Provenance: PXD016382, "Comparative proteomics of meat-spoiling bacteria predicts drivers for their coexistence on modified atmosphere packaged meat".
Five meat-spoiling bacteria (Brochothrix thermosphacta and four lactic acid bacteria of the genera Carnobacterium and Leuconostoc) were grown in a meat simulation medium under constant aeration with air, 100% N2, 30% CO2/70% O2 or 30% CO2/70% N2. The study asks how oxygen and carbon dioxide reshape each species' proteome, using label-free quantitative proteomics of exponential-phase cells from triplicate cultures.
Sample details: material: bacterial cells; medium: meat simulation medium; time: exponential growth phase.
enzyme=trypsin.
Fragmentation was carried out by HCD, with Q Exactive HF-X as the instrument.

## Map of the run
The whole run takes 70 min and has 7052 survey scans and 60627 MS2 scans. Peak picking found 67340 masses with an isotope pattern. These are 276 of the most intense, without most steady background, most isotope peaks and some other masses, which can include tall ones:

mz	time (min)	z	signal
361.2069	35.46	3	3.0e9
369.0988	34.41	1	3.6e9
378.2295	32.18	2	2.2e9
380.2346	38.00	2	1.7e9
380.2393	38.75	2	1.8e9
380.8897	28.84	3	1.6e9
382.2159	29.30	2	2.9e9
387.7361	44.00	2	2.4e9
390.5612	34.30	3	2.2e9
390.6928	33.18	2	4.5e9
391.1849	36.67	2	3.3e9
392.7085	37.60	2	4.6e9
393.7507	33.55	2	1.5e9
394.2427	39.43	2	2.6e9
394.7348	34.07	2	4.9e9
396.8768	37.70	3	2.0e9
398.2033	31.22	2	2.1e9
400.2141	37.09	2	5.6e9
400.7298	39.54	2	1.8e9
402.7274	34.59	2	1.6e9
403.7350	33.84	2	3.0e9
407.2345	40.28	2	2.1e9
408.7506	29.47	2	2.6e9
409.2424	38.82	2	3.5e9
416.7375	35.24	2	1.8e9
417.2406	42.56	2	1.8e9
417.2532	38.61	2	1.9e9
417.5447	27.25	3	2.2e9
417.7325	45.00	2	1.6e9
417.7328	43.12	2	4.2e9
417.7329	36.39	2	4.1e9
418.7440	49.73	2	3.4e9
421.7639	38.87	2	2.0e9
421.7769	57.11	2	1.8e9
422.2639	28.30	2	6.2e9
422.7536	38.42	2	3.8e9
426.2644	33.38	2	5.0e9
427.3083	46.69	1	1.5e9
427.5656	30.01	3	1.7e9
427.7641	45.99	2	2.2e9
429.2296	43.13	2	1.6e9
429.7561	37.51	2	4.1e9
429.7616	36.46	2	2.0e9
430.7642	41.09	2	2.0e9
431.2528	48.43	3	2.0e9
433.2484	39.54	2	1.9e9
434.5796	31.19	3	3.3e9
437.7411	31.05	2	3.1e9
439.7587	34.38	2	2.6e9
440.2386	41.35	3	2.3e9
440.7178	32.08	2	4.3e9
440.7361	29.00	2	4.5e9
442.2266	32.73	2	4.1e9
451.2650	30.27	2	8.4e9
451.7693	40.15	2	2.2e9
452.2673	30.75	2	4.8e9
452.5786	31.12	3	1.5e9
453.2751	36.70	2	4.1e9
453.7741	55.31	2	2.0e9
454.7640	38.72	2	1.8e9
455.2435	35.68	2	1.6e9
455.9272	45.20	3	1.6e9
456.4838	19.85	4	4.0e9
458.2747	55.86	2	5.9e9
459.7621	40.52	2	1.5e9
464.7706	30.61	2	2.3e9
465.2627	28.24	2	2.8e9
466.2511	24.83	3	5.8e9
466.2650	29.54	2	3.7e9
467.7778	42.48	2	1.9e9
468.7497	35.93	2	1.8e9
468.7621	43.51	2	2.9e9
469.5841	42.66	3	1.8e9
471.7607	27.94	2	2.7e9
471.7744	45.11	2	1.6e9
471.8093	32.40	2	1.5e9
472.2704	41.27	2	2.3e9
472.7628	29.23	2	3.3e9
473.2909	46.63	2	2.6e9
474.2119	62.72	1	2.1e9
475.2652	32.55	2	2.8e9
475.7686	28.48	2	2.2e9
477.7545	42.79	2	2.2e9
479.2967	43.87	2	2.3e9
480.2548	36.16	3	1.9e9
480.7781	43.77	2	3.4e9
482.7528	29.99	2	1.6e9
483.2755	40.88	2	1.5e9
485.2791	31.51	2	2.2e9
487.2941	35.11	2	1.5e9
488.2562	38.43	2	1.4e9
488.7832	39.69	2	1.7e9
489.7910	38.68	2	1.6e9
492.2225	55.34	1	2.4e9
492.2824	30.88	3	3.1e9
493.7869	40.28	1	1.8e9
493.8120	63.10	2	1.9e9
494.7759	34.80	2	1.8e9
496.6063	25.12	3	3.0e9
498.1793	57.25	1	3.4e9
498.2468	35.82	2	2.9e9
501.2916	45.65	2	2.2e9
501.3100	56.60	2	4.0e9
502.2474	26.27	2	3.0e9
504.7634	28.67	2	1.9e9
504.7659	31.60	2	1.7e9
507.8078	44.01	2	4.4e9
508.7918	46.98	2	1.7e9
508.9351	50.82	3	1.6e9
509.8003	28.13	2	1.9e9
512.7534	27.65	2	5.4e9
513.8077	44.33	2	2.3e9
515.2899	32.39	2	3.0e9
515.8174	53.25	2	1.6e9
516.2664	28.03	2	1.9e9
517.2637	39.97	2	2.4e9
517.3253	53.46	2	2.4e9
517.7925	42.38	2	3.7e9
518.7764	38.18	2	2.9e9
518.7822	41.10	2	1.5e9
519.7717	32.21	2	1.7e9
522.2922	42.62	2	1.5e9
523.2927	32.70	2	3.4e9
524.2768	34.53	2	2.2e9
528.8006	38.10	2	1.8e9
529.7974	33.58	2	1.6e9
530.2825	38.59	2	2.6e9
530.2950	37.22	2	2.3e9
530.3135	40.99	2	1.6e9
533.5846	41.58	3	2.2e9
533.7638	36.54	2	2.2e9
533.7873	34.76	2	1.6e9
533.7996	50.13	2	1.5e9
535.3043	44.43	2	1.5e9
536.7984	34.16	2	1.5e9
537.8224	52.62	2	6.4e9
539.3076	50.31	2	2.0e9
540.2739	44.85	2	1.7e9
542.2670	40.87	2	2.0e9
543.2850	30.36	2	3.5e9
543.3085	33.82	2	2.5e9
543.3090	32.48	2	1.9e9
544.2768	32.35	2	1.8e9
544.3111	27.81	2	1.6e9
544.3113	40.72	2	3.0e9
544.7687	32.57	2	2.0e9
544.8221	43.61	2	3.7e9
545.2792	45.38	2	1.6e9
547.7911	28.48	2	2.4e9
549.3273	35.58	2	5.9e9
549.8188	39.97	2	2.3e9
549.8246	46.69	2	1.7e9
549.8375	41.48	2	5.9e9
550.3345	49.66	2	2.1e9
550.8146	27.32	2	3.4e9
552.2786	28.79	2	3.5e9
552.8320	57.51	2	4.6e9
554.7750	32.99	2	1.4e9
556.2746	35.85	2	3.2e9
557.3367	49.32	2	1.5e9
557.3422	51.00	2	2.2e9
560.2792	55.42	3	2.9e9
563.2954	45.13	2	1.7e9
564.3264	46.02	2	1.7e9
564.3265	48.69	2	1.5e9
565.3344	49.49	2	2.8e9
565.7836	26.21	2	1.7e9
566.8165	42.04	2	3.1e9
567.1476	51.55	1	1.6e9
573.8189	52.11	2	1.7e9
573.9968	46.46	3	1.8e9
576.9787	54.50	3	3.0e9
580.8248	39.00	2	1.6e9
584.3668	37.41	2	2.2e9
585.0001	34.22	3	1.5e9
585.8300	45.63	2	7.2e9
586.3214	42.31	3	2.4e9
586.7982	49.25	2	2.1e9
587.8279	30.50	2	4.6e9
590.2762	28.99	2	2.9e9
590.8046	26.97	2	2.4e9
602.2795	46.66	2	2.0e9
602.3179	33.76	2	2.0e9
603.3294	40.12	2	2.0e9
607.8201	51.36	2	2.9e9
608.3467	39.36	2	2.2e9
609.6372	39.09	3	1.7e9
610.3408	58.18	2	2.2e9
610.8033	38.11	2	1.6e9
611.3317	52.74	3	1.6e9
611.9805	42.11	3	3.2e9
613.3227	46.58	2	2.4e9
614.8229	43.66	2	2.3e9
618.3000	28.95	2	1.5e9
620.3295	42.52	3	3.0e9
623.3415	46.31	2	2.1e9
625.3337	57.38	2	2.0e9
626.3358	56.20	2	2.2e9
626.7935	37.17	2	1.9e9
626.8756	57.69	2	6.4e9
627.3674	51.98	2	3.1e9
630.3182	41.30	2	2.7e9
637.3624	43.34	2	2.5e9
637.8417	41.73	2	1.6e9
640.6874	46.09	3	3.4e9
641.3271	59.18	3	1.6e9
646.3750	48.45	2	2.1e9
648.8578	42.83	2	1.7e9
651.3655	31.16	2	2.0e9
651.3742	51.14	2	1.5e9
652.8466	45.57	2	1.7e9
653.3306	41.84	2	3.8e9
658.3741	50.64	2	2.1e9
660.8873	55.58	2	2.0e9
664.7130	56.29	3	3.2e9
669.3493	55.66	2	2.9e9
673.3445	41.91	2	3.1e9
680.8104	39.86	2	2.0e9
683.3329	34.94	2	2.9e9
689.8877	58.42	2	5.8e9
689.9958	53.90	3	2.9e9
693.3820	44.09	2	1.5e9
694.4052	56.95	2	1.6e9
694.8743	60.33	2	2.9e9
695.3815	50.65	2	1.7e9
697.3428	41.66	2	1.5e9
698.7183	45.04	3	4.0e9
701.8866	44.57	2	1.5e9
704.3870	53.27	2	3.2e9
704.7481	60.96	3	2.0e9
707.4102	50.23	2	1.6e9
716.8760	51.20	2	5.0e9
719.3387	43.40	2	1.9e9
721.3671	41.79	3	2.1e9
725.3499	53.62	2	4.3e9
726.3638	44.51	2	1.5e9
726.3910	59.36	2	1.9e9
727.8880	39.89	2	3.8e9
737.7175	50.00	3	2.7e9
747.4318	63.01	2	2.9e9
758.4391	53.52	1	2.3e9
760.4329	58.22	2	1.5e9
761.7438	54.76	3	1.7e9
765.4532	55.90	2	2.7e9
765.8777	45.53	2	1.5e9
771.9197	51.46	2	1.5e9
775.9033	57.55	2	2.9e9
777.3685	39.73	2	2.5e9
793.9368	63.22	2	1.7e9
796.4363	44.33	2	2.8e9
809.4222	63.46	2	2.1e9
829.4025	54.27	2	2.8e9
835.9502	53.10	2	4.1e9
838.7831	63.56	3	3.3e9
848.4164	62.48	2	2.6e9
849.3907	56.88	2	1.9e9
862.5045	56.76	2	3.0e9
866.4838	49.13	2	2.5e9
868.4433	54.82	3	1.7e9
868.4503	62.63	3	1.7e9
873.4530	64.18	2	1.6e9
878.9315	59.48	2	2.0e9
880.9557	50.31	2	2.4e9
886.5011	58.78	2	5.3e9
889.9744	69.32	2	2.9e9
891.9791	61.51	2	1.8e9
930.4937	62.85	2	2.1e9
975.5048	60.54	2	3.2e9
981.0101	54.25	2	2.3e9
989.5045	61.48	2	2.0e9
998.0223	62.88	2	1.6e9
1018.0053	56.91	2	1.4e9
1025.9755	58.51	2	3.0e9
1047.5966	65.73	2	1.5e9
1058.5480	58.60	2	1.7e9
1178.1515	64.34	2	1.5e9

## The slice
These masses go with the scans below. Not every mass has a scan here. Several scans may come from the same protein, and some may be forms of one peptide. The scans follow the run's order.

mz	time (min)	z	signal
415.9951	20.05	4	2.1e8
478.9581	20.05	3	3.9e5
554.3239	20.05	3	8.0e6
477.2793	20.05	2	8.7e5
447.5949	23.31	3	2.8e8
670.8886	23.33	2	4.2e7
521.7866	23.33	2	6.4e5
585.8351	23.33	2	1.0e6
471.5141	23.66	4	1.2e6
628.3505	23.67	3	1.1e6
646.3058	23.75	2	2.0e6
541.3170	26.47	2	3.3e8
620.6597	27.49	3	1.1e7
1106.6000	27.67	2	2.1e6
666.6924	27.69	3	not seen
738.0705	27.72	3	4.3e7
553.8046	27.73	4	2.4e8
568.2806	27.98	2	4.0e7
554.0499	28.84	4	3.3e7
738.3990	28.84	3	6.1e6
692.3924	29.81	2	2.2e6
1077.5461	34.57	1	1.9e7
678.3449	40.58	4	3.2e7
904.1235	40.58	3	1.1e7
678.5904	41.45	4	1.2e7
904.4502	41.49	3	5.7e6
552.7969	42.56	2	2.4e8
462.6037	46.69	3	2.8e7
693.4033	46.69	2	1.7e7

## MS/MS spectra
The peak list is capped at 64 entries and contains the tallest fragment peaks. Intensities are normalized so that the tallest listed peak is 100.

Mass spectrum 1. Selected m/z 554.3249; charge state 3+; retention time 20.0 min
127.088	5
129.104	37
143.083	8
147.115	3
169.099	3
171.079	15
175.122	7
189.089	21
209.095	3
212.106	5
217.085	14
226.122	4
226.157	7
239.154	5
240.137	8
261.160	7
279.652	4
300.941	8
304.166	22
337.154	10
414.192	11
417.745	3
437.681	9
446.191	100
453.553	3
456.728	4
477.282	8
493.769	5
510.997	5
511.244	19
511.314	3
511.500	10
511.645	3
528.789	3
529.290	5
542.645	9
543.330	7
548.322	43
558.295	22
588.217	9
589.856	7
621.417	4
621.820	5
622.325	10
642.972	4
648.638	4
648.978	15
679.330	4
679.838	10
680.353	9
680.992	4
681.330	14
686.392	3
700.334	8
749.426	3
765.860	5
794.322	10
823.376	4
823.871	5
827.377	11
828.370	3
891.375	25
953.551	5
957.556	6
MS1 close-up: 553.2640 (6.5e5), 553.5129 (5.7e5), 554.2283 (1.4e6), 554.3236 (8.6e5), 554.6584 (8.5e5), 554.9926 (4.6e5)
Best match: EPQKPKPAVKPAENK (highly likely)
Source protein: Translation initiation factor IF-2 (infB, A0AB35FX10)
Peak assignments: 147.115: y(1), 261.160: y(2), 558.295: y(5), 279.652: y(5)++, 686.392: y(6), 953.551: y(9), 477.282: y(9)++, 589.856: y(11)++, 511.314: y(14)+++, 129.104: y(1)-H2O, 209.095: b(2)-H2O, 337.154: b(3)-H2O, 957.556: b(9)-H2O, 543.330: b(10)-H2O++, 749.426: b(14)-NH3++, 548.322: prec-H2O+++, 511.645: y(14)+++ isotope

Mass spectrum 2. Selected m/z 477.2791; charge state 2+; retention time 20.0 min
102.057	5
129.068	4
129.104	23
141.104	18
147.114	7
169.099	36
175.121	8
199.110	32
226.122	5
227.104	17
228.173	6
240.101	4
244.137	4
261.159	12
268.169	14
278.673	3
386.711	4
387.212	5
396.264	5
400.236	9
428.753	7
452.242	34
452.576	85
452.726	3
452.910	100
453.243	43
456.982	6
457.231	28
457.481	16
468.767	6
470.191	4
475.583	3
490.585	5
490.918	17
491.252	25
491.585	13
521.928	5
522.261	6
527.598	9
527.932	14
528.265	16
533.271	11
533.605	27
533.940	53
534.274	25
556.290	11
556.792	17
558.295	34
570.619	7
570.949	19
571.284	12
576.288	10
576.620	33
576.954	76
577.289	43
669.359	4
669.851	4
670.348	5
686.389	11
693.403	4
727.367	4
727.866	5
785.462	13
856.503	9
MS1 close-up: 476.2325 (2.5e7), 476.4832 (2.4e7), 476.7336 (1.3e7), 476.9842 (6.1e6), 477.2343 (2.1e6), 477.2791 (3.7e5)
Relative to scan 1, the neutral mass is about 707.41 Da lighter. The peaks in common include that scan's y(1), y(2), y(5) and y(6).
Best match: PAVKPAENK (almost certain)
Source protein: Translation initiation factor IF-2 (infB, A0AB35FX10)
Peak assignments: 147.114: y(1), 261.159: y(2), 558.295: y(5), 686.389: y(6), 785.462: y(7), 856.503: y(8), 428.753: y(8)++, 169.099: b(2), 268.169: b(3), 396.264: b(4), 693.403: b(7), 129.104: y(1)-H2O, 669.359: y(6)-NH3, 141.104: a(2), 468.767: prec-NH3++, 102.057: E immonium

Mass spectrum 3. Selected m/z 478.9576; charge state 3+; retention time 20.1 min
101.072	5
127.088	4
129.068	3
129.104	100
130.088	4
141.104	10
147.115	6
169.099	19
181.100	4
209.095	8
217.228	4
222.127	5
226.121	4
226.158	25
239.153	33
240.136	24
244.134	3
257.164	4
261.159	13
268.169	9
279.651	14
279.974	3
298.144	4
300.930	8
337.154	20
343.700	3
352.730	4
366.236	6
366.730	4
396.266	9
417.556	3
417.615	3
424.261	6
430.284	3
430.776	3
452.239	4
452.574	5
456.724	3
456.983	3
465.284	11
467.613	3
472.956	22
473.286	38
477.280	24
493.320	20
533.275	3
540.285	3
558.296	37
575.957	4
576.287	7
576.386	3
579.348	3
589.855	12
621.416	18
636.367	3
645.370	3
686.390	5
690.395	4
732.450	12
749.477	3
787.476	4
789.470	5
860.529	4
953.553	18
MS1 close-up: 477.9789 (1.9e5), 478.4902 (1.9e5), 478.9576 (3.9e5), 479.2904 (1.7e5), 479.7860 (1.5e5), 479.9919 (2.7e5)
Relative to scan 1, the neutral mass is about 226.10 Da lighter. The two peak together, so the shorter may have broken off the longer in the ion source. The peaks in common include that scan's y(1), y(2), y(5), y(5)++, y(6), y(9), y(9)++ and y(11)++.
Best match: QKPKPAVKPAENK (almost certain)
Source protein: Translation initiation factor IF-2 (infB, A0AB35FX10)
Peak assignments: 147.115: y(1), 261.159: y(2), 558.296: y(5), 279.651: y(5)++, 686.390: y(6), 343.700: y(6)++, 953.553: y(9), 477.280: y(9)++, 589.855: y(11)++, 257.164: b(2), 749.477: b(7), 129.104: y(1)-H2O, 130.088: y(1)-NH3, 244.134: y(2)-NH3, 540.285: y(5)-H2O, 239.153: b(2)-H2O, 240.136: b(2)-NH3, 169.099: b(3)-NH3++, 465.284: b(4)-NH3, 732.450: b(7)-NH3, 366.236: b(7)-H2O++, 366.730: b(7)-NH3++, 430.284: b(8)-H2O++, 430.776: b(8)-NH3++, 579.348: b(11)-NH3++, 636.367: b(12)-NH3++, 101.072: a(1), 472.956: prec-H2O+++, 473.286: prec-NH3+++, 226.158: internal KP, 268.169: internal PAV, 298.144: internal PAE, 396.266: internal KPAV, 493.320: internal PKPAV, 621.416: internal PKPAVK

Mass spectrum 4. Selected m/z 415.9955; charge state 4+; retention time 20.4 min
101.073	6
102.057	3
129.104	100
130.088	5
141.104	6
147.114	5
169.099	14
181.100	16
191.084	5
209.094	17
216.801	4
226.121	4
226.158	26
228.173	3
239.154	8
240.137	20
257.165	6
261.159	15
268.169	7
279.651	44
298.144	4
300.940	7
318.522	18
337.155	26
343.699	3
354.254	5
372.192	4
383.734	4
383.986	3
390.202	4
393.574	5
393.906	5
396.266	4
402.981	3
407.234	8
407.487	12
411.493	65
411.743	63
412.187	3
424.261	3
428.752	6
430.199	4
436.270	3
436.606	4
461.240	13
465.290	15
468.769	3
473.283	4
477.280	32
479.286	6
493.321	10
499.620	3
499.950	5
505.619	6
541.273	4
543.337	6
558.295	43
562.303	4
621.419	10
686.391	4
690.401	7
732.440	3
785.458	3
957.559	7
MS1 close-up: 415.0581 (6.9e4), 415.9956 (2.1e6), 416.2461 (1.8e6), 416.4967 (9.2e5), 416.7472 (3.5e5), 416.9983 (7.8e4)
The same neutral mass as scan 1, at another charge and at about the same time. The peaks in common include that scan's y(1), y(2), y(5), y(5)++, y(6) and y(9)++.
Best match: EPQKPKPAVKPAENK (almost certain)
Source protein: Translation initiation factor IF-2 (infB, A0AB35FX10)
Peak assignments: 147.114: y(1), 261.159: y(2), 390.202: y(3), 461.240: y(4), 558.295: y(5), 279.651: y(5)++, 686.391: y(6), 343.699: y(6)++, 785.458: y(7), 428.752: y(8)++, 477.280: y(9)++, 318.522: y(9)+++, 393.574: y(11)+++, 436.270: y(12)+++, 383.734: y(14)++++, 505.619: b(14)+++, 129.104: y(1)-H2O, 130.088: y(1)-NH3, 372.192: y(3)-H2O, 541.273: y(5)-NH3, 468.769: y(9)-NH3++, 209.094: b(2)-H2O, 337.155: b(3)-H2O, 562.303: b(5)-H2O, 690.401: b(6)-H2O, 957.559: b(9)-H2O, 479.286: b(9)-H2O++, 543.337: b(10)-H2O++, 102.057: a(1), 411.493: prec-H2O++++, 141.104: internal PA-CO, 169.099: internal PA, 226.121: internal PQ, 226.158: internal KP, 228.173: internal VK, 257.165: internal QK, 268.169: internal PAV, 298.144: internal PAE, 354.254: internal KPK, 396.266: internal KPAV, 412.187: internal PAEN, 493.321: internal PKPAV, 621.419: internal PKPAVK, 101.073: Q immonium, 383.986: y(14)++++ isotope, 393.906: y(11)+++ isotope, 411.743: prec-H2O++++ isotope, 436.606: y(12)+++ isotope

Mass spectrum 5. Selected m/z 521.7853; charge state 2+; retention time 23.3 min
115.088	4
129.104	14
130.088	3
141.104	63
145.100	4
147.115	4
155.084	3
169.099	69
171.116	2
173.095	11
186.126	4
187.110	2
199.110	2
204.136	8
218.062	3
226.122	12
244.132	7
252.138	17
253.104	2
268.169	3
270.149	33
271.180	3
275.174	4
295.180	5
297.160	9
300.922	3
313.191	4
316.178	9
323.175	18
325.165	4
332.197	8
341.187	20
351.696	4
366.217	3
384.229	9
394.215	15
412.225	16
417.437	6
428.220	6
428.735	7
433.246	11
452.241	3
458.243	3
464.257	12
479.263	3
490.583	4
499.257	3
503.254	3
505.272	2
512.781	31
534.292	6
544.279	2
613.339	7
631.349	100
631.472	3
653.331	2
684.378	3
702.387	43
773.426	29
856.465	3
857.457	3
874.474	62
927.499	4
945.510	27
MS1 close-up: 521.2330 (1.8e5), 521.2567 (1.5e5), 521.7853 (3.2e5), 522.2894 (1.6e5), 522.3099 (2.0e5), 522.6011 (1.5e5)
Best match: PATAAPTTGAGK (almost certain)
Source protein: Translation initiation factor IF-2 (infB, A0AB35FX10)
Peak assignments: 147.115: y(1), 204.136: y(2), 275.174: y(3), 332.197: y(4), 433.246: y(5), 534.292: y(6), 631.349: y(7), 316.178: y(7)++, 702.387: y(8), 351.696: y(8)++, 773.426: y(9), 874.474: y(10), 945.510: y(11), 169.099: b(2), 270.149: b(3), 341.187: b(4), 412.225: b(5), 129.104: y(1)-H2O, 130.088: y(1)-NH3, 186.126: y(2)-H2O, 187.110: y(2)-NH3, 613.339: y(7)-H2O, 684.378: y(8)-H2O, 856.465: y(10)-H2O, 428.735: y(10)-H2O++, 927.499: y(11)-H2O, 464.257: y(11)-H2O++, 252.138: b(3)-H2O, 323.175: b(4)-H2O, 394.215: b(5)-H2O, 141.104: a(2), 313.191: a(4), 384.229: a(5), 512.781: prec-H2O++, 145.100: internal AT-CO, 155.084: internal AT-H2O, 171.116: internal PT-CO, 173.095: internal AT, 199.110: internal PT, 226.122: internal ATA-H2O, 244.132: internal ATA, 428.220: internal PTTGA

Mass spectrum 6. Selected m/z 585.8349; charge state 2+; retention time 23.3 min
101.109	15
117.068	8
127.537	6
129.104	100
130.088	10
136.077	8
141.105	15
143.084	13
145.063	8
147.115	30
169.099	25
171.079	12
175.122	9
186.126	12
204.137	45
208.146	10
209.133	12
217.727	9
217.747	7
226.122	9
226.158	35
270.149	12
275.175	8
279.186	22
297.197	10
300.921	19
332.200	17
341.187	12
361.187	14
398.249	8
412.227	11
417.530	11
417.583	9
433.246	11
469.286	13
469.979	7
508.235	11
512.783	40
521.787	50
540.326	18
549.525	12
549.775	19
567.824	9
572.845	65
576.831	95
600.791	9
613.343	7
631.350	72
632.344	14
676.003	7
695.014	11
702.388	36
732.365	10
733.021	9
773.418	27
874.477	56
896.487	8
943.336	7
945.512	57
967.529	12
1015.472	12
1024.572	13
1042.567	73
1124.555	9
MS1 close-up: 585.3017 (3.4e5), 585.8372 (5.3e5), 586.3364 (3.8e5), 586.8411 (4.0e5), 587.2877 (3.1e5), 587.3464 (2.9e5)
Relative to scan 5, this peptide measures about 128.10 Da heavier. Recurring here: scan 5's y(3), y(4), y(5), y(7), y(8), y(9), y(10) and y(11). Shifted by that mass: scan 5's b(2) to 297.197 (b(3) here), b(3) to 398.249 (b(4) here), b(4) to 469.286 (b(5) here), b(5) to 540.326 (b(6) here).
Best match: KPATAAPTTGAGK (almost certain)
Source protein: Translation initiation factor IF-2 (infB, A0AB35FX10)
Peak assignments: 147.115: y(1), 204.137: y(2), 275.175: y(3), 332.200: y(4), 433.246: y(5), 631.350: y(7), 702.388: y(8), 773.418: y(9), 874.477: y(10), 945.512: y(11), 1042.567: y(12), 521.787: y(12)++, 226.158: b(2), 297.197: b(3), 398.249: b(4), 469.286: b(5), 540.326: b(6), 896.487: b(10), 967.529: b(11), 512.783: b(12)++, 129.104: y(1)-H2O, 130.088: y(1)-NH3, 186.126: y(2)-H2O, 613.343: y(7)-H2O, 208.146: b(2)-H2O, 209.133: b(2)-NH3, 279.186: b(3)-H2O, 101.109: a(1), 576.831: prec-H2O++, 141.105: internal PA-CO, 143.084: internal AA, 169.099: internal PA, 270.149: internal PAT, 341.187: internal PATA, 412.227: internal PATAA

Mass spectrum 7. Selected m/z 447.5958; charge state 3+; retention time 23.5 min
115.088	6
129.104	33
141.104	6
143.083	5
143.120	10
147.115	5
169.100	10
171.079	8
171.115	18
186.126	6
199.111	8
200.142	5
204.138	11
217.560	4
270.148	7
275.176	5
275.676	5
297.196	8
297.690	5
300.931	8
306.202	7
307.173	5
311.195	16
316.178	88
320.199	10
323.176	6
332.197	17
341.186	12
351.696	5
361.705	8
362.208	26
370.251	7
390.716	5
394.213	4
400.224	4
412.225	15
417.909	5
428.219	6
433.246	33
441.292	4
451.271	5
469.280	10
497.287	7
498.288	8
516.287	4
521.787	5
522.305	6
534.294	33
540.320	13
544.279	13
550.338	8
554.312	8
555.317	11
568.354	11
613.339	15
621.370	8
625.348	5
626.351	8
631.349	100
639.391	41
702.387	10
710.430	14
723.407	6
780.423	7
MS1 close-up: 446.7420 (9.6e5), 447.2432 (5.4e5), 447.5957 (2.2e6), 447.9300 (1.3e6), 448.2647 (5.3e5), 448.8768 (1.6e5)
Compared with scan 6, the neutral mass is about 170.11 Da heavier. The two peak together, so the shorter may have broken off the longer in the ion source. Recurring here: that scan's y(1), y(2), y(3), y(4), y(5), y(7), y(8) and y(12)++. Moved by the same mass: that scan's b(4) to 568.354 (b(6) here), b(5) to 639.391 (b(7) here), b(6) to 710.430 (b(8) here).
Best match: VAKPATAAPTTGAGK (almost certain)
Source protein: Translation initiation factor IF-2 (infB, A0AB35FX10)
Peak assignments: 147.115: y(1), 204.138: y(2), 275.176: y(3), 332.197: y(4), 433.246: y(5), 534.294: y(6), 631.349: y(7), 316.178: y(7)++, 702.387: y(8), 351.696: y(8)++, 521.787: y(12)++, 171.115: b(2), 568.354: b(6), 639.391: b(7), 320.199: b(7)++, 710.430: b(8), 129.104: y(1)-H2O, 186.126: y(2)-H2O, 516.287: y(6)-H2O, 613.339: y(7)-H2O, 307.173: y(7)-H2O++, 141.104: b(3)-H2O++, 550.338: b(6)-H2O, 275.676: b(6)-H2O++, 311.195: b(7)-H2O++, 143.120: a(2), 115.088: internal AA-CO, 143.083: internal AA, 169.100: internal PA, 199.111: internal PT, 200.142: internal AK, 270.148: internal PAT, 297.196: internal AKP, 341.186: internal PATA, 412.225: internal PATAA, 428.219: internal PTTGA

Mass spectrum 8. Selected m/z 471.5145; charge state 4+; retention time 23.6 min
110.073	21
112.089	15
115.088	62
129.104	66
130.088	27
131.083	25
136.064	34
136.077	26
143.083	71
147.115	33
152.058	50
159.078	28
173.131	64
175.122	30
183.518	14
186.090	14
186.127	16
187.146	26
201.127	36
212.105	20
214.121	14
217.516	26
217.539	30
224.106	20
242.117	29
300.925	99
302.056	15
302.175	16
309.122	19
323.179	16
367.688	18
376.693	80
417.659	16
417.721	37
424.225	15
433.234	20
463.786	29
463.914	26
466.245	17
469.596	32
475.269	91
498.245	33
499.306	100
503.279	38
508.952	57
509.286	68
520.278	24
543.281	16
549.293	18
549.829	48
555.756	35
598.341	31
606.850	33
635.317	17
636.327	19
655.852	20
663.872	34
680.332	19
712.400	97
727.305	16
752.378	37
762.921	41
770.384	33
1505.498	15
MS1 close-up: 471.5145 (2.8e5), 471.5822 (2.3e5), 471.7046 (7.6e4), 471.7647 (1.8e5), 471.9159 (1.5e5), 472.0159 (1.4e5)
Best match: GTTVTPNNTASRPSKPVR (almost certain)
Source protein: Translation initiation factor IF-2 (infB, A0AB35FX10)
Peak assignments: 175.122: y(1), 186.127: y(3)++, 463.786: y(8)++, 499.306: y(9)++, 549.829: y(10)++, 606.850: y(11)++, 663.872: y(12)++, 712.400: y(13)++, 475.269: y(13)+++, 762.921: y(14)++, 508.952: y(14)+++, 159.078: b(2), 598.341: y(11)-NH3++, 242.117: b(3)-H2O, 131.083: a(2), 302.175: internal TTV, 112.089: R-NH3 immonium, 509.286: y(14)+++ isotope

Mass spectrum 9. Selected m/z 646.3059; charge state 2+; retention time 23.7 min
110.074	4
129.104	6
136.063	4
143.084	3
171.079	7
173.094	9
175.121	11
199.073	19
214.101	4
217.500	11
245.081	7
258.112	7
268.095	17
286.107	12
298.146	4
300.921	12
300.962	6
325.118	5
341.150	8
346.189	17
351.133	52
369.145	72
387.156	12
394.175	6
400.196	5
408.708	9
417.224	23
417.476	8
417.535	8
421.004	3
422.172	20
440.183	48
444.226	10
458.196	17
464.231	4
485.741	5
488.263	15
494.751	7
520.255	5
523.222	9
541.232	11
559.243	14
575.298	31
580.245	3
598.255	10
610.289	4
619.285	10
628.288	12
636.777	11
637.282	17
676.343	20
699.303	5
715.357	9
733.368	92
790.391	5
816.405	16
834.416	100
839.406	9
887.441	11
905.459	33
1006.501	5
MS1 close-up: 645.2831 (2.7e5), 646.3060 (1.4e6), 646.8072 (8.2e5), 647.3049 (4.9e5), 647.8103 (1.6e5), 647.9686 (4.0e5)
Best match: TN[Ammonia-loss]STATGTSAAGNR (more likely than not)
Source protein: Translation initiation factor IF-2 (infB, A0AB35FX10), if the peptide is right
Peak assignments: 175.121: y(1), 346.189: y(3), 417.224: y(4), 488.263: y(5), 575.298: y(6), 676.343: y(7), 733.368: y(8), 834.416: y(9), 905.459: y(10), 1006.501: y(11), 199.073: b(2), 286.107: b(3), 387.156: b(4), 458.196: b(5), 559.243: b(6), 400.196: y(4)-NH3, 715.357: y(8)-H2O, 816.405: y(9)-H2O, 408.708: y(9)-H2O++, 887.441: y(10)-H2O, 444.226: y(10)-H2O++, 494.751: y(11)-H2O++, 268.095: b(3)-H2O, 369.145: b(4)-H2O, 440.183: b(5)-H2O, 541.232: b(6)-H2O, 598.255: b(7)-H2O, 699.303: b(8)-H2O, 171.079: a(2), 258.112: a(3), 143.084: internal AA, 173.094: internal TA

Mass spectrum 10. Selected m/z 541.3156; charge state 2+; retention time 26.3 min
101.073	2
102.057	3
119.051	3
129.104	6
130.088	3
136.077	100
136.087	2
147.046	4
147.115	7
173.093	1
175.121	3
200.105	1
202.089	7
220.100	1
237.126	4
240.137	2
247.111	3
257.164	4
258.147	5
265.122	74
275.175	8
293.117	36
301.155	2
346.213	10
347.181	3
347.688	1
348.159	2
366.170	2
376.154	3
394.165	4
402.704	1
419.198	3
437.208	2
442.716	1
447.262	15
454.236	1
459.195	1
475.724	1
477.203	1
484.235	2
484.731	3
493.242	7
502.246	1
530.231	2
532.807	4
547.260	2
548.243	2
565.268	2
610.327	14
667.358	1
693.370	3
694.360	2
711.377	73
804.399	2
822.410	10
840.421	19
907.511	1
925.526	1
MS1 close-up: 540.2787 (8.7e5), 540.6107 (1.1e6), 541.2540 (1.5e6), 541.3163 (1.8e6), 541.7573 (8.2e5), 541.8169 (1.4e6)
Best match: RGPVAPVTER (about even)
Source protein: Translation initiation factor IF-2 (infB, A0AB35FX10), if the peptide is right
Peak assignments: 175.121: y(1), 925.526: y(9), 907.511: b(9), 532.807: prec-NH3++

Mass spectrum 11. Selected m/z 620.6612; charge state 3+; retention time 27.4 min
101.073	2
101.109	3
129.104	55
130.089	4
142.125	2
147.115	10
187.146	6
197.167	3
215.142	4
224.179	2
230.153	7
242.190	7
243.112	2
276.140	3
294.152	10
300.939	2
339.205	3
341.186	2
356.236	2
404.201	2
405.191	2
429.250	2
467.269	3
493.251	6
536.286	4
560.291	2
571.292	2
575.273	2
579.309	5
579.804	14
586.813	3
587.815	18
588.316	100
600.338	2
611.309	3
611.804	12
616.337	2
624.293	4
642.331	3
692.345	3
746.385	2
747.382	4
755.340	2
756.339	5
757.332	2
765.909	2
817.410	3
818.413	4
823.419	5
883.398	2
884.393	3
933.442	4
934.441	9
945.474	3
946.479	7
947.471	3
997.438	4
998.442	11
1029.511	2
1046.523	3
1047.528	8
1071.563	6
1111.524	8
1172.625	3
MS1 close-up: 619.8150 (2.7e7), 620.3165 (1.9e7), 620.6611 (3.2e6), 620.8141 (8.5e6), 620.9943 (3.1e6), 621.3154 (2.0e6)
Best match: LTDGTTVTPNNTASRPSK (more likely than not)
Source protein: Translation initiation factor IF-2 (infB, A0AB35FX10), if the peptide is right
Peak assignments: 147.115: y(1), 1071.563: y(10), 536.286: y(10)++, 1172.625: y(11), 586.813: y(11)++, 765.909: y(15)++, 823.419: y(16)++, 215.142: b(2), 129.104: y(1)-H2O, 130.089: y(1)-NH3, 187.146: a(2), 101.109: K immonium

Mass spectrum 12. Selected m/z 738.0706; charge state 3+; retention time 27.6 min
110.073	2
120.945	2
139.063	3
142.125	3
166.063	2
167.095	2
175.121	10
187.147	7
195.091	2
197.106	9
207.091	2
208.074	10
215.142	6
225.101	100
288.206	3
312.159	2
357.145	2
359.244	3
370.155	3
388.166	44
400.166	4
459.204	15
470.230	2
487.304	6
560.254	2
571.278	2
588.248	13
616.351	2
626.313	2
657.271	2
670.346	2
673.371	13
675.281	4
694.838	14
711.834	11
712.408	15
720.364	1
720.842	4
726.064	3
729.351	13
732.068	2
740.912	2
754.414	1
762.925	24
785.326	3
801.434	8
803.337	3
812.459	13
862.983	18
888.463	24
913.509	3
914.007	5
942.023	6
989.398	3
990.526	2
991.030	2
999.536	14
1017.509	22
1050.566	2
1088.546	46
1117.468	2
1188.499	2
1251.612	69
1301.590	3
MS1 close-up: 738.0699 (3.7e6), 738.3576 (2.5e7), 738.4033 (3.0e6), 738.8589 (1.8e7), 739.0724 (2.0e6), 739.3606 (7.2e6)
Best match: LTDGTTVTPNNTASRPSKPVR (highly likely)
Source protein: Translation initiation factor IF-2 (infB, A0AB35FX10)
Peak assignments: 175.121: y(1), 762.925: y(14)++, 812.459: y(15)++, 862.983: y(16)++, 913.509: y(17)++, 942.023: y(18)++, 999.536: y(19)++, 215.142: b(2), 754.414: y(14)-NH3++, 990.526: y(19)-H2O++, 991.030: y(19)-NH3++, 312.159: b(3)-H2O, 470.230: b(5)-H2O, 571.278: b(6)-H2O, 670.346: b(7)-H2O, 187.147: a(2), 732.068: prec-H2O+++, 914.007: y(17)++ isotope
Apparently also in the isolation window: SHYAESQGEQALR [z=2] - 225.101: b(2), 288.206: y(2), 359.244: y(3), 388.166: b(3), 459.204: b(4), 487.304: y(4), 588.248: b(5), 616.351: y(5), 673.371: y(6), 675.281: b(6), 801.434: y(7), 803.337: b(7), 888.463: y(8), 1017.509: y(9), 1088.546: y(10), 1117.468: b(10), 1188.499: b(11), 1251.612: y(11), 1301.590: b(12)

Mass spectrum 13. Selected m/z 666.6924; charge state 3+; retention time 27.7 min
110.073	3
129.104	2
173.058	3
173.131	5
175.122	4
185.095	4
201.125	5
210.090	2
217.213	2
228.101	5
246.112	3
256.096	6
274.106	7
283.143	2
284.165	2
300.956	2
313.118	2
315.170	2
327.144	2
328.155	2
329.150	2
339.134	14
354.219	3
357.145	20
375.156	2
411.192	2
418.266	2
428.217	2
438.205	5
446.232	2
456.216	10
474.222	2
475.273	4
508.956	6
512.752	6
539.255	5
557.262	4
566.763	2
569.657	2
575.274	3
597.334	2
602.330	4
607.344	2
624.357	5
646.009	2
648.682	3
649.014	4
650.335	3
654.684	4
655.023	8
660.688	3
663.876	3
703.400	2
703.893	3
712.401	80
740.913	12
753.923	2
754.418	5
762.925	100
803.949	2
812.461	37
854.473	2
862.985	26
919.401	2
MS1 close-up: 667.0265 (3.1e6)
Compared with scan 8, this peptide measures about 115.03 Da heavier. Shared peaks include scan 8's y(1), y(12)++, y(13)++ and y(14)++. Shifted by that mass: scan 8's b(2) to 274.106 (b(3) here).
Best match: DGTTVTPNNTASRPSKPVR (highly likely)
Source protein: Translation initiation factor IF-2 (infB, A0AB35FX10)
Peak assignments: 175.122: y(1), 663.876: y(12)++, 712.401: y(13)++, 762.925: y(14)++, 812.461: y(15)++, 862.985: y(16)++, 173.058: b(2), 274.106: b(3), 375.156: b(4), 474.222: b(5), 575.274: b(6), 354.219: y(3)-NH3, 703.400: y(13)-H2O++, 703.893: y(13)-NH3++, 753.923: y(14)-H2O++, 754.418: y(14)-NH3++, 803.949: y(15)-NH3++, 854.473: y(16)-NH3++, 256.096: b(3)-H2O, 357.145: b(4)-H2O, 456.216: b(5)-H2O, 557.262: b(6)-H2O, 246.112: a(3), 446.232: a(5), 660.688: prec-H2O+++, 173.131: internal TV-CO, 185.095: internal PS, 201.125: internal TV

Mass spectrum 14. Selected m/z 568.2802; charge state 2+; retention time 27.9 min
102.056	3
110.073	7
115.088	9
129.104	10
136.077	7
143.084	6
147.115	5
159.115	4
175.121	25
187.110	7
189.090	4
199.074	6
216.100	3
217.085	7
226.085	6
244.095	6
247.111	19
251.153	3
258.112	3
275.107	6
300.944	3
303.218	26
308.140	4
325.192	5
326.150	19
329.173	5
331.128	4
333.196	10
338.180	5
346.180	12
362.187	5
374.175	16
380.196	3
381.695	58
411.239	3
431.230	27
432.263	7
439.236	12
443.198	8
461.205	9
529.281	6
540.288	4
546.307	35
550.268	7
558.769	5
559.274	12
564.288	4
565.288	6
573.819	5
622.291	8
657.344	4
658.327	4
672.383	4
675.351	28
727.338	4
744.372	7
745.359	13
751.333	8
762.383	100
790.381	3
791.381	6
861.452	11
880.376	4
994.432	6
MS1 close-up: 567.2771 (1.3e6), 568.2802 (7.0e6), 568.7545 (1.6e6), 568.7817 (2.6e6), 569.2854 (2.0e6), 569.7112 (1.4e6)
Best match: [Gln->pyro-Glu]-QYVSENEKR (almost certain)
Source protein: Translation initiation factor IF-2 (infB, A0AB35FX10)
Peak assignments: 175.121: y(1), 303.218: y(2), 432.263: y(3), 546.307: y(4), 675.351: y(5), 338.180: y(5)++, 762.383: y(6), 381.695: y(6)++, 861.452: y(7), 431.230: y(7)++, 275.107: b(2), 374.175: b(3), 461.205: b(4), 529.281: y(4)-NH3, 657.344: y(5)-H2O, 658.327: y(5)-NH3, 329.173: y(5)-H2O++, 744.372: y(6)-H2O, 745.359: y(6)-NH3, 443.198: b(4)-H2O, 247.111: a(2), 346.180: a(3), 559.274: prec-H2O++, 159.115: internal VS-CO, 187.110: internal VS, 189.090: internal SE-CO, 199.074: internal SE-H2O, 216.100: internal EN-CO, 217.085: internal SE, 226.085: internal EN-H2O, 244.095: internal EN, 331.128: internal SEN, 102.056: E immonium, 136.077: Y immonium

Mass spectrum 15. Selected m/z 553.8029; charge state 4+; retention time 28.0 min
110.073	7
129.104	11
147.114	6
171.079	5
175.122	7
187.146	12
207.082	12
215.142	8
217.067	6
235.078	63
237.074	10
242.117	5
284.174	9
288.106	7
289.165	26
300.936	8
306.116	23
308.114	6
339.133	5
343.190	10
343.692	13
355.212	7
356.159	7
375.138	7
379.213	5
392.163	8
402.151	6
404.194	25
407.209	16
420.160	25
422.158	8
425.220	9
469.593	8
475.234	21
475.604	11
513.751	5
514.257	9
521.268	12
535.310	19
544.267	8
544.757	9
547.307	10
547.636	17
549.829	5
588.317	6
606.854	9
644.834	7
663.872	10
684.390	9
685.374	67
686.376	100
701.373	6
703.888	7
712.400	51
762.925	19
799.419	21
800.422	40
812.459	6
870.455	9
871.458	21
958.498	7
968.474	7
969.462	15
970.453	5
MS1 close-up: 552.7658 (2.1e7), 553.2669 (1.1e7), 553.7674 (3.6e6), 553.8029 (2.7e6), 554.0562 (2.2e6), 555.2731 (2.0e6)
The same neutral mass as scan 12, in a different charge state and at about the same time. The peaks in common include that scan's b(2), y(1), y(14)++ and y(15)++.
Best match: LTDGTTVTPNNTASRPSKPVR (highly likely)
Source protein: Translation initiation factor IF-2 (infB, A0AB35FX10)
Peak assignments: 175.122: y(1), 549.829: y(10)++, 606.854: y(11)++, 663.872: y(12)++, 712.400: y(13)++, 762.925: y(14)++, 812.459: y(15)++, 215.142: b(2), 703.888: y(13)-NH3++, 187.146: a(2)
Apparently also in the isolation window: M[Oxidation]SANPIANGGR [z=2] - 235.078: b(2), 289.165: y(3), 306.116: b(3), 420.160: b(4), 684.390: y(7)

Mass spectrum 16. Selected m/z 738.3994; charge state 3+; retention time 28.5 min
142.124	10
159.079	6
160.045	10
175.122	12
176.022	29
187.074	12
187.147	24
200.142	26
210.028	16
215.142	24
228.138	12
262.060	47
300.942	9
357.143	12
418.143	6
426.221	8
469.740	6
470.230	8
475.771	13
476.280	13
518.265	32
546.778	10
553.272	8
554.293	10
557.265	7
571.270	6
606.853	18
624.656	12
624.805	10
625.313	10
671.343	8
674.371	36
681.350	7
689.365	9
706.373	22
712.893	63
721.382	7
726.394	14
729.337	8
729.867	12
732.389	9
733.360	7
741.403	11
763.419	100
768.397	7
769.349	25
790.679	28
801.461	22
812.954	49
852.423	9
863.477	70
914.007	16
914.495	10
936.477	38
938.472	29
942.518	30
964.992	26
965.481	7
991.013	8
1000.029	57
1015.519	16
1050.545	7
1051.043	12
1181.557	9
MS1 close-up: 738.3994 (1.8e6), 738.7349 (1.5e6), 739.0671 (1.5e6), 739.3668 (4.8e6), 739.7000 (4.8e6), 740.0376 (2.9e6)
Against scan 12, this peptide measures about 0.99 Da heavier. Shared peaks include scan 12's b(2) and y(1). Shifted by that mass, divided by the ion's charge: scan 12's y(14)++ to 763.419, y(15)++ to 812.954, y(16)++ to 863.477, y(17)++ to 914.007, y(18)++ to 942.518.
Best match: LTDGTTVTPN[Deamidated]NTASRPSKPVR (highly likely)
Source protein: Translation initiation factor IF-2 (infB, A0AB35FX10)
Peak assignments: 175.122: y(1), 606.853: y(11)++, 712.893: y(13)++, 763.419: y(14)++, 812.954: y(15)++, 863.477: y(16)++, 914.007: y(17)++, 942.518: y(18)++, 1000.029: y(19)++, 1050.545: y(20)++, 215.142: b(2), 470.230: b(5)-H2O, 187.147: a(2), 732.389: prec-H2O+++, 159.079: internal GT, 1051.043: y(20)++ isotope

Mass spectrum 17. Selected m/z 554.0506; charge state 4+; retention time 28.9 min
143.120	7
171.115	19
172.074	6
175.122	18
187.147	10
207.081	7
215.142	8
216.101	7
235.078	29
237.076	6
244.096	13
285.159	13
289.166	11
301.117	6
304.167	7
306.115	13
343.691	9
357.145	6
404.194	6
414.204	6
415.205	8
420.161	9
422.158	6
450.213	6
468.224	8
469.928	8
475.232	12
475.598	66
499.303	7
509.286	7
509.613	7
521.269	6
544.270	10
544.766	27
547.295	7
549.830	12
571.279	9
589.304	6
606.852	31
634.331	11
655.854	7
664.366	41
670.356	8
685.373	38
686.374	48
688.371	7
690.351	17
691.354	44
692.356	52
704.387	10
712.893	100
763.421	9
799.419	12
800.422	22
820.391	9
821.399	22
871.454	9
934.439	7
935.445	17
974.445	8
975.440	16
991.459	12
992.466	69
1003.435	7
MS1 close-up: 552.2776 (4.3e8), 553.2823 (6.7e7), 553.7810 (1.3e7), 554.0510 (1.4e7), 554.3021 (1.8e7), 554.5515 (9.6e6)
The same neutral mass as scan 16, in a different charge state and at about the same time. Shared peaks include scan 16's b(2), y(1), y(11)++, y(13)++ and y(14)++.
Best match: LTDGTTVTPN[Deamidated]NTASRPSKPVR (highly likely)
Source protein: Translation initiation factor IF-2 (infB, A0AB35FX10)
Peak assignments: 175.122: y(1), 499.303: y(9)++, 549.830: y(10)++, 606.852: y(11)++, 664.366: y(12)++, 712.893: y(13)++, 475.598: y(13)+++, 763.421: y(14)++, 509.286: y(14)+++, 215.142: b(2), 655.854: y(12)-NH3++, 704.387: y(13)-NH3++, 571.279: b(6)-H2O, 187.147: a(2)

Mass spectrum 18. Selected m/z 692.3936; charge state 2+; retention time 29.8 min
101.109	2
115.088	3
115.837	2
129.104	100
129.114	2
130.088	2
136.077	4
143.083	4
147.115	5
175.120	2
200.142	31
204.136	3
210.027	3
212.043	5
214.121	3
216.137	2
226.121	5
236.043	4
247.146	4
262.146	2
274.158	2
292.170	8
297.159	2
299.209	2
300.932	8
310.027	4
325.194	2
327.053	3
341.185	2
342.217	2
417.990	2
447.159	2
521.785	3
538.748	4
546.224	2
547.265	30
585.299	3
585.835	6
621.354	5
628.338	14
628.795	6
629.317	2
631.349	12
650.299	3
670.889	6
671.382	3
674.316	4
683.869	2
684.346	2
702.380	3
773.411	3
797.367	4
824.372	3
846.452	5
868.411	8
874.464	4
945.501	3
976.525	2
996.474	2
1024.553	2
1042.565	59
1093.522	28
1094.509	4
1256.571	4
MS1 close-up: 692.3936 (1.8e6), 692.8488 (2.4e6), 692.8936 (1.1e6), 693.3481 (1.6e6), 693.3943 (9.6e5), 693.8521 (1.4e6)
Compared with scan 7, this peptide measures about 43.01 Da heavier. Recurring here: scan 7's y(1), y(2), y(7), y(8) and y(12)++. Shifted by that mass: that scan's b(2) to 214.121.
Best match: [Carbamyl]-VAKPATAAPTTGAGK (highly likely)
Source protein: Translation initiation factor IF-2 (infB, A0AB35FX10)
Peak assignments: 147.115: y(1), 204.136: y(2), 631.349: y(7), 702.380: y(8), 874.464: y(10), 945.501: y(11), 1042.565: y(12), 521.785: y(12)++, 585.835: y(13)++, 621.354: y(14)++, 143.083: b(1), 214.121: b(2), 342.217: b(3), 129.104: y(1)-H2O, 130.088: y(1)-NH3, 1024.553: y(12)-H2O, 325.194: b(3)-NH3, 115.088: a(1), 683.869: prec-NH3++, 341.185: internal PATA, 101.109: K immonium

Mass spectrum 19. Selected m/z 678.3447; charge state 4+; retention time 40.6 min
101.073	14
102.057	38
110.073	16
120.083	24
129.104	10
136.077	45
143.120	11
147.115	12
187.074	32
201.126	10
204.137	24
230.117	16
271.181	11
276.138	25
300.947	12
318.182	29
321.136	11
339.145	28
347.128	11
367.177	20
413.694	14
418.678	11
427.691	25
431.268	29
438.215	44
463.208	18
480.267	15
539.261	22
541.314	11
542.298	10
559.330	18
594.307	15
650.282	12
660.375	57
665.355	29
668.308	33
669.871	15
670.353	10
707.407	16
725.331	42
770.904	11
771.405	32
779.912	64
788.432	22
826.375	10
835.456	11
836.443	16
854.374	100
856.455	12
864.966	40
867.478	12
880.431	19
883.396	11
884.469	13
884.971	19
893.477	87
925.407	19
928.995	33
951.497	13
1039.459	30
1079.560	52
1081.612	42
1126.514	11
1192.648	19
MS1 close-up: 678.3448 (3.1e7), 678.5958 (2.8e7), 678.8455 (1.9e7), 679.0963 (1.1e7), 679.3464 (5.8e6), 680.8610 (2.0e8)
Best match: NSHVTEGEAGGITQHIGAYQTQLNGK (almost certain)
Source protein: Translation initiation factor IF-2 (infB, A0AB35FX10)
Peak assignments: 147.115: y(1), 204.137: y(2), 318.182: y(3), 431.268: y(4), 559.330: y(5), 660.375: y(6), 788.432: y(7), 951.497: y(8), 1079.560: y(10), 1192.648: y(11), 665.355: y(12)++, 779.912: y(14)++, 864.966: y(16)++, 893.477: y(17)++, 928.995: y(18)++, 339.145: b(3), 438.215: b(4), 539.261: b(5), 668.308: b(6), 725.331: b(7), 854.374: b(8), 427.691: b(8)++, 925.407: b(9), 463.208: b(9)++, 1039.459: b(11), 880.431: b(18)++, 129.104: y(1)-H2O, 542.298: y(5)-NH3, 771.405: y(7)-NH3, 770.904: y(14)-H2O++, 856.455: y(16)-NH3++, 884.469: y(17)-H2O++, 884.971: y(17)-NH3++, 321.136: b(3)-H2O, 826.375: a(8), 187.074: internal EG, 201.126: internal VT, 230.117: internal TQ, 367.177: internal TQH, 101.073: Q immonium, 102.057: E immonium, 110.073: H immonium, 136.077: Y immonium

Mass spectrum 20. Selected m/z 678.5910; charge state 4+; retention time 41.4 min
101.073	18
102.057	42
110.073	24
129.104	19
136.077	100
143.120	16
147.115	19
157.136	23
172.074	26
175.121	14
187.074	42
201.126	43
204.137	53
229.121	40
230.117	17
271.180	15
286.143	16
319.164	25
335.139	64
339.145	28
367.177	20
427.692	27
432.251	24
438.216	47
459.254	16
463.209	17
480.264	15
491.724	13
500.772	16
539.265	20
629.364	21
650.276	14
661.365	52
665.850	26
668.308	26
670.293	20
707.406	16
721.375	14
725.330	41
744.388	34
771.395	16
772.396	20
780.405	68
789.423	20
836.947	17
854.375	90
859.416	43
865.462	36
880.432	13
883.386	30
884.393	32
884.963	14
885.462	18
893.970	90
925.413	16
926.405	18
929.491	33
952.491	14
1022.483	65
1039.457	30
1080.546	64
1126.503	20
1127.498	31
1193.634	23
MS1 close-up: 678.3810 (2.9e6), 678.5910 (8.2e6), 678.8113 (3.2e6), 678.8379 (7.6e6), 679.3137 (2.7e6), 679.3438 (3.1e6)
Against scan 19, the neutral mass is about 0.99 Da heavier. The peaks in common include that scan's b(8), b(8)++, b(9), b(9)++, b(11), b(18)++, y(1) and y(2). Shifted by that mass: that scan's y(3) to 319.164, y(4) to 432.251, y(6) to 661.365, y(7) to 789.423, y(8) to 952.491.
Best match: NSHVTEGEAGGITQHIGAYQTQLN[Deamidated]GK (almost certain)
Source protein: Translation initiation factor IF-2 (infB, A0AB35FX10)
Peak assignments: 147.115: y(1), 204.137: y(2), 319.164: y(3), 432.251: y(4), 661.365: y(6), 789.423: y(7), 952.491: y(8), 1080.546: y(10), 1193.634: y(11), 665.850: y(12)++, 780.405: y(14)++, 836.947: y(15)++, 865.462: y(16)++, 893.970: y(17)++, 929.491: y(18)++, 339.145: b(3), 438.216: b(4), 539.265: b(5), 668.308: b(6), 725.330: b(7), 854.375: b(8), 427.692: b(8)++, 925.413: b(9), 463.209: b(9)++, 491.724: b(10)++, 1039.457: b(11), 880.432: b(18)++, 129.104: y(1)-H2O, 772.396: y(7)-NH3, 884.963: y(17)-H2O++, 885.462: y(17)-NH3++, 187.074: internal EG, 201.126: internal VT, 229.121: internal LN[Deamidated], 230.117: internal TQ, 286.143: internal LN[Deamidated]G, 367.177: internal TQH, 480.264: internal ITQH, 101.073: Q immonium, 102.057: E immonium, 110.073: H immonium, 136.077: Y immonium

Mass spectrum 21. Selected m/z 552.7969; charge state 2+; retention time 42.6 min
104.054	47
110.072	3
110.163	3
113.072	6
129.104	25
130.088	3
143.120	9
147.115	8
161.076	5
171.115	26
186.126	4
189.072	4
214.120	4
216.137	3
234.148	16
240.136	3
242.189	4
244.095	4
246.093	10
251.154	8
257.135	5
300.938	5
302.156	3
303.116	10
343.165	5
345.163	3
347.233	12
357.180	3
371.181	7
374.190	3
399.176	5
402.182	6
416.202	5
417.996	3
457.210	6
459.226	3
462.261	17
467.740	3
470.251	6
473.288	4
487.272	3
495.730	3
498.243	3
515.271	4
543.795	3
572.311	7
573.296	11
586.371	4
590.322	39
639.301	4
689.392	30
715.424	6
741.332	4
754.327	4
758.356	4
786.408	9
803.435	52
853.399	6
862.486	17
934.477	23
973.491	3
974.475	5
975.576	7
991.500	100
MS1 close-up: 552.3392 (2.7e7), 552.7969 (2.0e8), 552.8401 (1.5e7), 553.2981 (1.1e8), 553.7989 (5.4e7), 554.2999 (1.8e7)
Best match: IGMNVQDLSK (almost certain)
Source protein: Translation initiation factor IF-2 (infB, A0AB35FX10)
Peak assignments: 147.115: y(1), 234.148: y(2), 347.233: y(3), 462.261: y(4), 590.322: y(5), 689.392: y(6), 803.435: y(7), 934.477: y(8), 467.740: y(8)++, 991.500: y(9), 171.115: b(2), 302.156: b(3), 416.202: b(4), 515.271: b(5), 758.356: b(7), 129.104: y(1)-H2O, 130.088: y(1)-NH3, 216.137: y(2)-H2O, 572.311: y(5)-H2O, 573.296: y(5)-NH3, 786.408: y(7)-NH3, 459.226: y(8)-NH3++, 973.491: y(9)-H2O, 974.475: y(9)-NH3, 399.176: b(4)-NH3, 498.243: b(5)-NH3, 741.332: b(7)-NH3, 143.120: a(2), 487.272: a(5), 543.795: prec-H2O++, 161.076: internal GM-CO, 186.126: internal NV-CO, 189.072: internal GM, 214.120: internal NV, 244.095: internal QD, 246.093: internal MN, 303.116: internal GMN, 343.165: internal VQD, 345.163: internal MNV, 357.180: internal QDL, 402.182: internal GMNV, 457.210: internal NVQD, 104.054: M immonium

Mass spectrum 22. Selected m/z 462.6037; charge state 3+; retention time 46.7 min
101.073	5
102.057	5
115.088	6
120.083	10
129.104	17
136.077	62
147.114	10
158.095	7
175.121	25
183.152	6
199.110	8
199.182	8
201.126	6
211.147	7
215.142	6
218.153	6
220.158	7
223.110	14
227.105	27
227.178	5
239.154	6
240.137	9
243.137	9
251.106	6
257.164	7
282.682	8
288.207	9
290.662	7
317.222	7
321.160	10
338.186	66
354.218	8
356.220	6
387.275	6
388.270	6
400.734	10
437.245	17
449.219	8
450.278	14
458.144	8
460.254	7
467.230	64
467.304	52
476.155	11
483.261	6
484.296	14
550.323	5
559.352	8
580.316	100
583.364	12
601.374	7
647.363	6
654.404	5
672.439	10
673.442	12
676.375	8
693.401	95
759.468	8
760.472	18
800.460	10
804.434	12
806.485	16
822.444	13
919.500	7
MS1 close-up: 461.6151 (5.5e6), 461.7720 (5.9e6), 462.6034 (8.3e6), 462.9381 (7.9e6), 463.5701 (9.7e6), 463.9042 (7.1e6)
Best match: KQPLPEILEYR (almost certain)
Source protein: Translation initiation factor IF-2 (infB, A0AB35FX10)
Peak assignments: 175.121: y(1), 338.186: y(2), 467.230: y(3), 580.316: y(4), 290.662: y(4)++, 822.444: y(6), 919.500: y(7), 460.254: y(7)++, 257.164: b(2), 354.218: b(3), 467.304: b(4), 282.682: b(5)++, 693.401: b(6), 806.485: b(7), 158.095: y(1)-NH3, 321.160: y(2)-NH3, 449.219: y(3)-H2O, 804.434: y(6)-H2O, 239.154: b(2)-H2O, 240.137: b(2)-NH3, 120.083: b(2)-H2O++, 450.278: b(4)-NH3, 676.375: b(6)-NH3, 183.152: internal PL-CO, 199.110: internal PE-CO, 199.182: internal IL-CO, 211.147: internal PL, 215.142: internal EI-CO, 227.105: internal PE, 227.178: internal IL, 243.137: internal EI, 356.220: internal EIL, 437.245: internal PLPE, 101.073: Q immonium, 102.057: E immonium, 136.077: Y immonium
Apparently also in the isolation window: YSLLEVAK [z=2] - 147.114: y(1), 218.153: y(2), 251.106: b(2), 317.222: y(3), 559.352: y(5), 672.439: y(6), 759.468: y(7)

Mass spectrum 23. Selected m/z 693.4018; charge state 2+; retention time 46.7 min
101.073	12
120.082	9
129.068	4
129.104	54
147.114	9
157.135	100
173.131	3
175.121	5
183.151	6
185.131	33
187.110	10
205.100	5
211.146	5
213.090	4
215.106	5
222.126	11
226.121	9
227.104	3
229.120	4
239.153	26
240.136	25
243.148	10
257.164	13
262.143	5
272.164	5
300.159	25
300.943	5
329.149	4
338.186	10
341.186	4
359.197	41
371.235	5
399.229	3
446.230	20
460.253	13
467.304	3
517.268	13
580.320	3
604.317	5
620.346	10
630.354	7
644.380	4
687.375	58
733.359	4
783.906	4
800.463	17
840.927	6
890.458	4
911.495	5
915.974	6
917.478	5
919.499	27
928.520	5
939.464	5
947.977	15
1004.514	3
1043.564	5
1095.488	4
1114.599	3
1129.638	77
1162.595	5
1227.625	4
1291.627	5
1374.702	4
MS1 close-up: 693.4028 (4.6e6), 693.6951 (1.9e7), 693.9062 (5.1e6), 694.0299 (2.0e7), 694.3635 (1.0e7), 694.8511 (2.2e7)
The same neutral mass as scan 22, in a different charge state and at about the same time. Recurring here: that scan's b(2), b(4), y(1), y(2), y(4), y(7) and y(7)++.
Best match: KQPLPEILEYR (almost certain)
Source protein: Translation initiation factor IF-2 (infB, A0AB35FX10)
Peak assignments: 175.121: y(1), 338.186: y(2), 580.320: y(4), 919.499: y(7), 460.253: y(7)++, 1129.638: y(9), 257.164: b(2), 467.304: b(4), 620.346: y(10)-H2O++, 239.153: b(2)-H2O, 240.136: b(2)-NH3, 101.073: Q immonium
Apparently also in the isolation window: AIDVNKFESM[Oxidation]QIGLASPDK [z=3] - 147.114: y(1), 185.131: b(2), 262.143: y(2), 300.159: b(3), 359.197: y(3), 399.229: b(4), 446.230: y(4), 517.268: y(5), 630.354: y(6), 687.375: y(7), 800.463: y(8), 917.478: b(8), 928.520: y(9), 1004.514: b(9), 1162.595: y(11), 1291.627: y(12)

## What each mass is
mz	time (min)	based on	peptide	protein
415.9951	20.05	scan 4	EPQKPKPAVKPAENK	infB
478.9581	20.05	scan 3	QKPKPAVKPAENK	infB
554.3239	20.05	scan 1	EPQKPKPAVKPAENK	infB
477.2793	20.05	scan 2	PAVKPAENK	infB
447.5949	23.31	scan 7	VAKPATAAPTTGAGK	infB
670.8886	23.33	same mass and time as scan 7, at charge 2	VAKPATAAPTTGAGK	infB
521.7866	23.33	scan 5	PATAAPTTGAGK	infB
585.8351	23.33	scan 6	KPATAAPTTGAGK	infB
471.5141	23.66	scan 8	GTTVTPNNTASRPSKPVR	infB
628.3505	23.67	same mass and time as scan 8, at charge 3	GTTVTPNNTASRPSKPVR	infB
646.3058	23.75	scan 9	TN[Ammonia-loss]STATGTSAAGNR (uncertain)	infB, if the peptide is right
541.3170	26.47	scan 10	RGPVAPVTER (only a guess)	infB, if the peptide is right
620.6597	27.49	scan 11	LTDGTTVTPNNTASRPSK (uncertain)	infB, if the peptide is right
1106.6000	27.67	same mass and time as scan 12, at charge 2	LTDGTTVTPNNTASRPSKPVR	infB
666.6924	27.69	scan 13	DGTTVTPNNTASRPSKPVR	infB
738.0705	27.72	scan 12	LTDGTTVTPNNTASRPSKPVR	infB
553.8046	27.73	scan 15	LTDGTTVTPNNTASRPSKPVR	infB
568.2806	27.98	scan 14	[Gln->pyro-Glu]-QYVSENEKR	infB
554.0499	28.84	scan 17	LTDGTTVTPN[Deamidated]NTASRPSKPVR	infB
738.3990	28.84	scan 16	LTDGTTVTPN[Deamidated]NTASRPSKPVR	infB
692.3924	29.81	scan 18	[Carbamyl]-VAKPATAAPTTGAGK	infB
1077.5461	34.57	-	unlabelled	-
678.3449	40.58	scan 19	NSHVTEGEAGGITQHIGAYQTQLNGK	infB
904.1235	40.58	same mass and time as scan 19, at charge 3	NSHVTEGEAGGITQHIGAYQTQLNGK	infB
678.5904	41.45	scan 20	NSHVTEGEAGGITQHIGAYQTQLN[Deamidated]GK	infB
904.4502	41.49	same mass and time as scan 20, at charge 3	NSHVTEGEAGGITQHIGAYQTQLN[Deamidated]GK	infB
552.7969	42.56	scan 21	IGMNVQDLSK	infB
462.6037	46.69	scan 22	KQPLPEILEYR	infB
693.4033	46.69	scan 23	KQPLPEILEYR	infB

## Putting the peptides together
- Scans 1, 2, 3, 4, 5, 6, 7, 8, 12, 13, 14, 15, 16, 17, 18, 19, 20, 21, 22 and 23: 13 peptides of Translation initiation factor IF-2 (infB, A0AB35FX10). These scans cover residues 36-56, 138-146, 155-169, 175-189, 248-268 and 361-386 of its 836 residues. Scans 9, 10 and 11 may belong here too.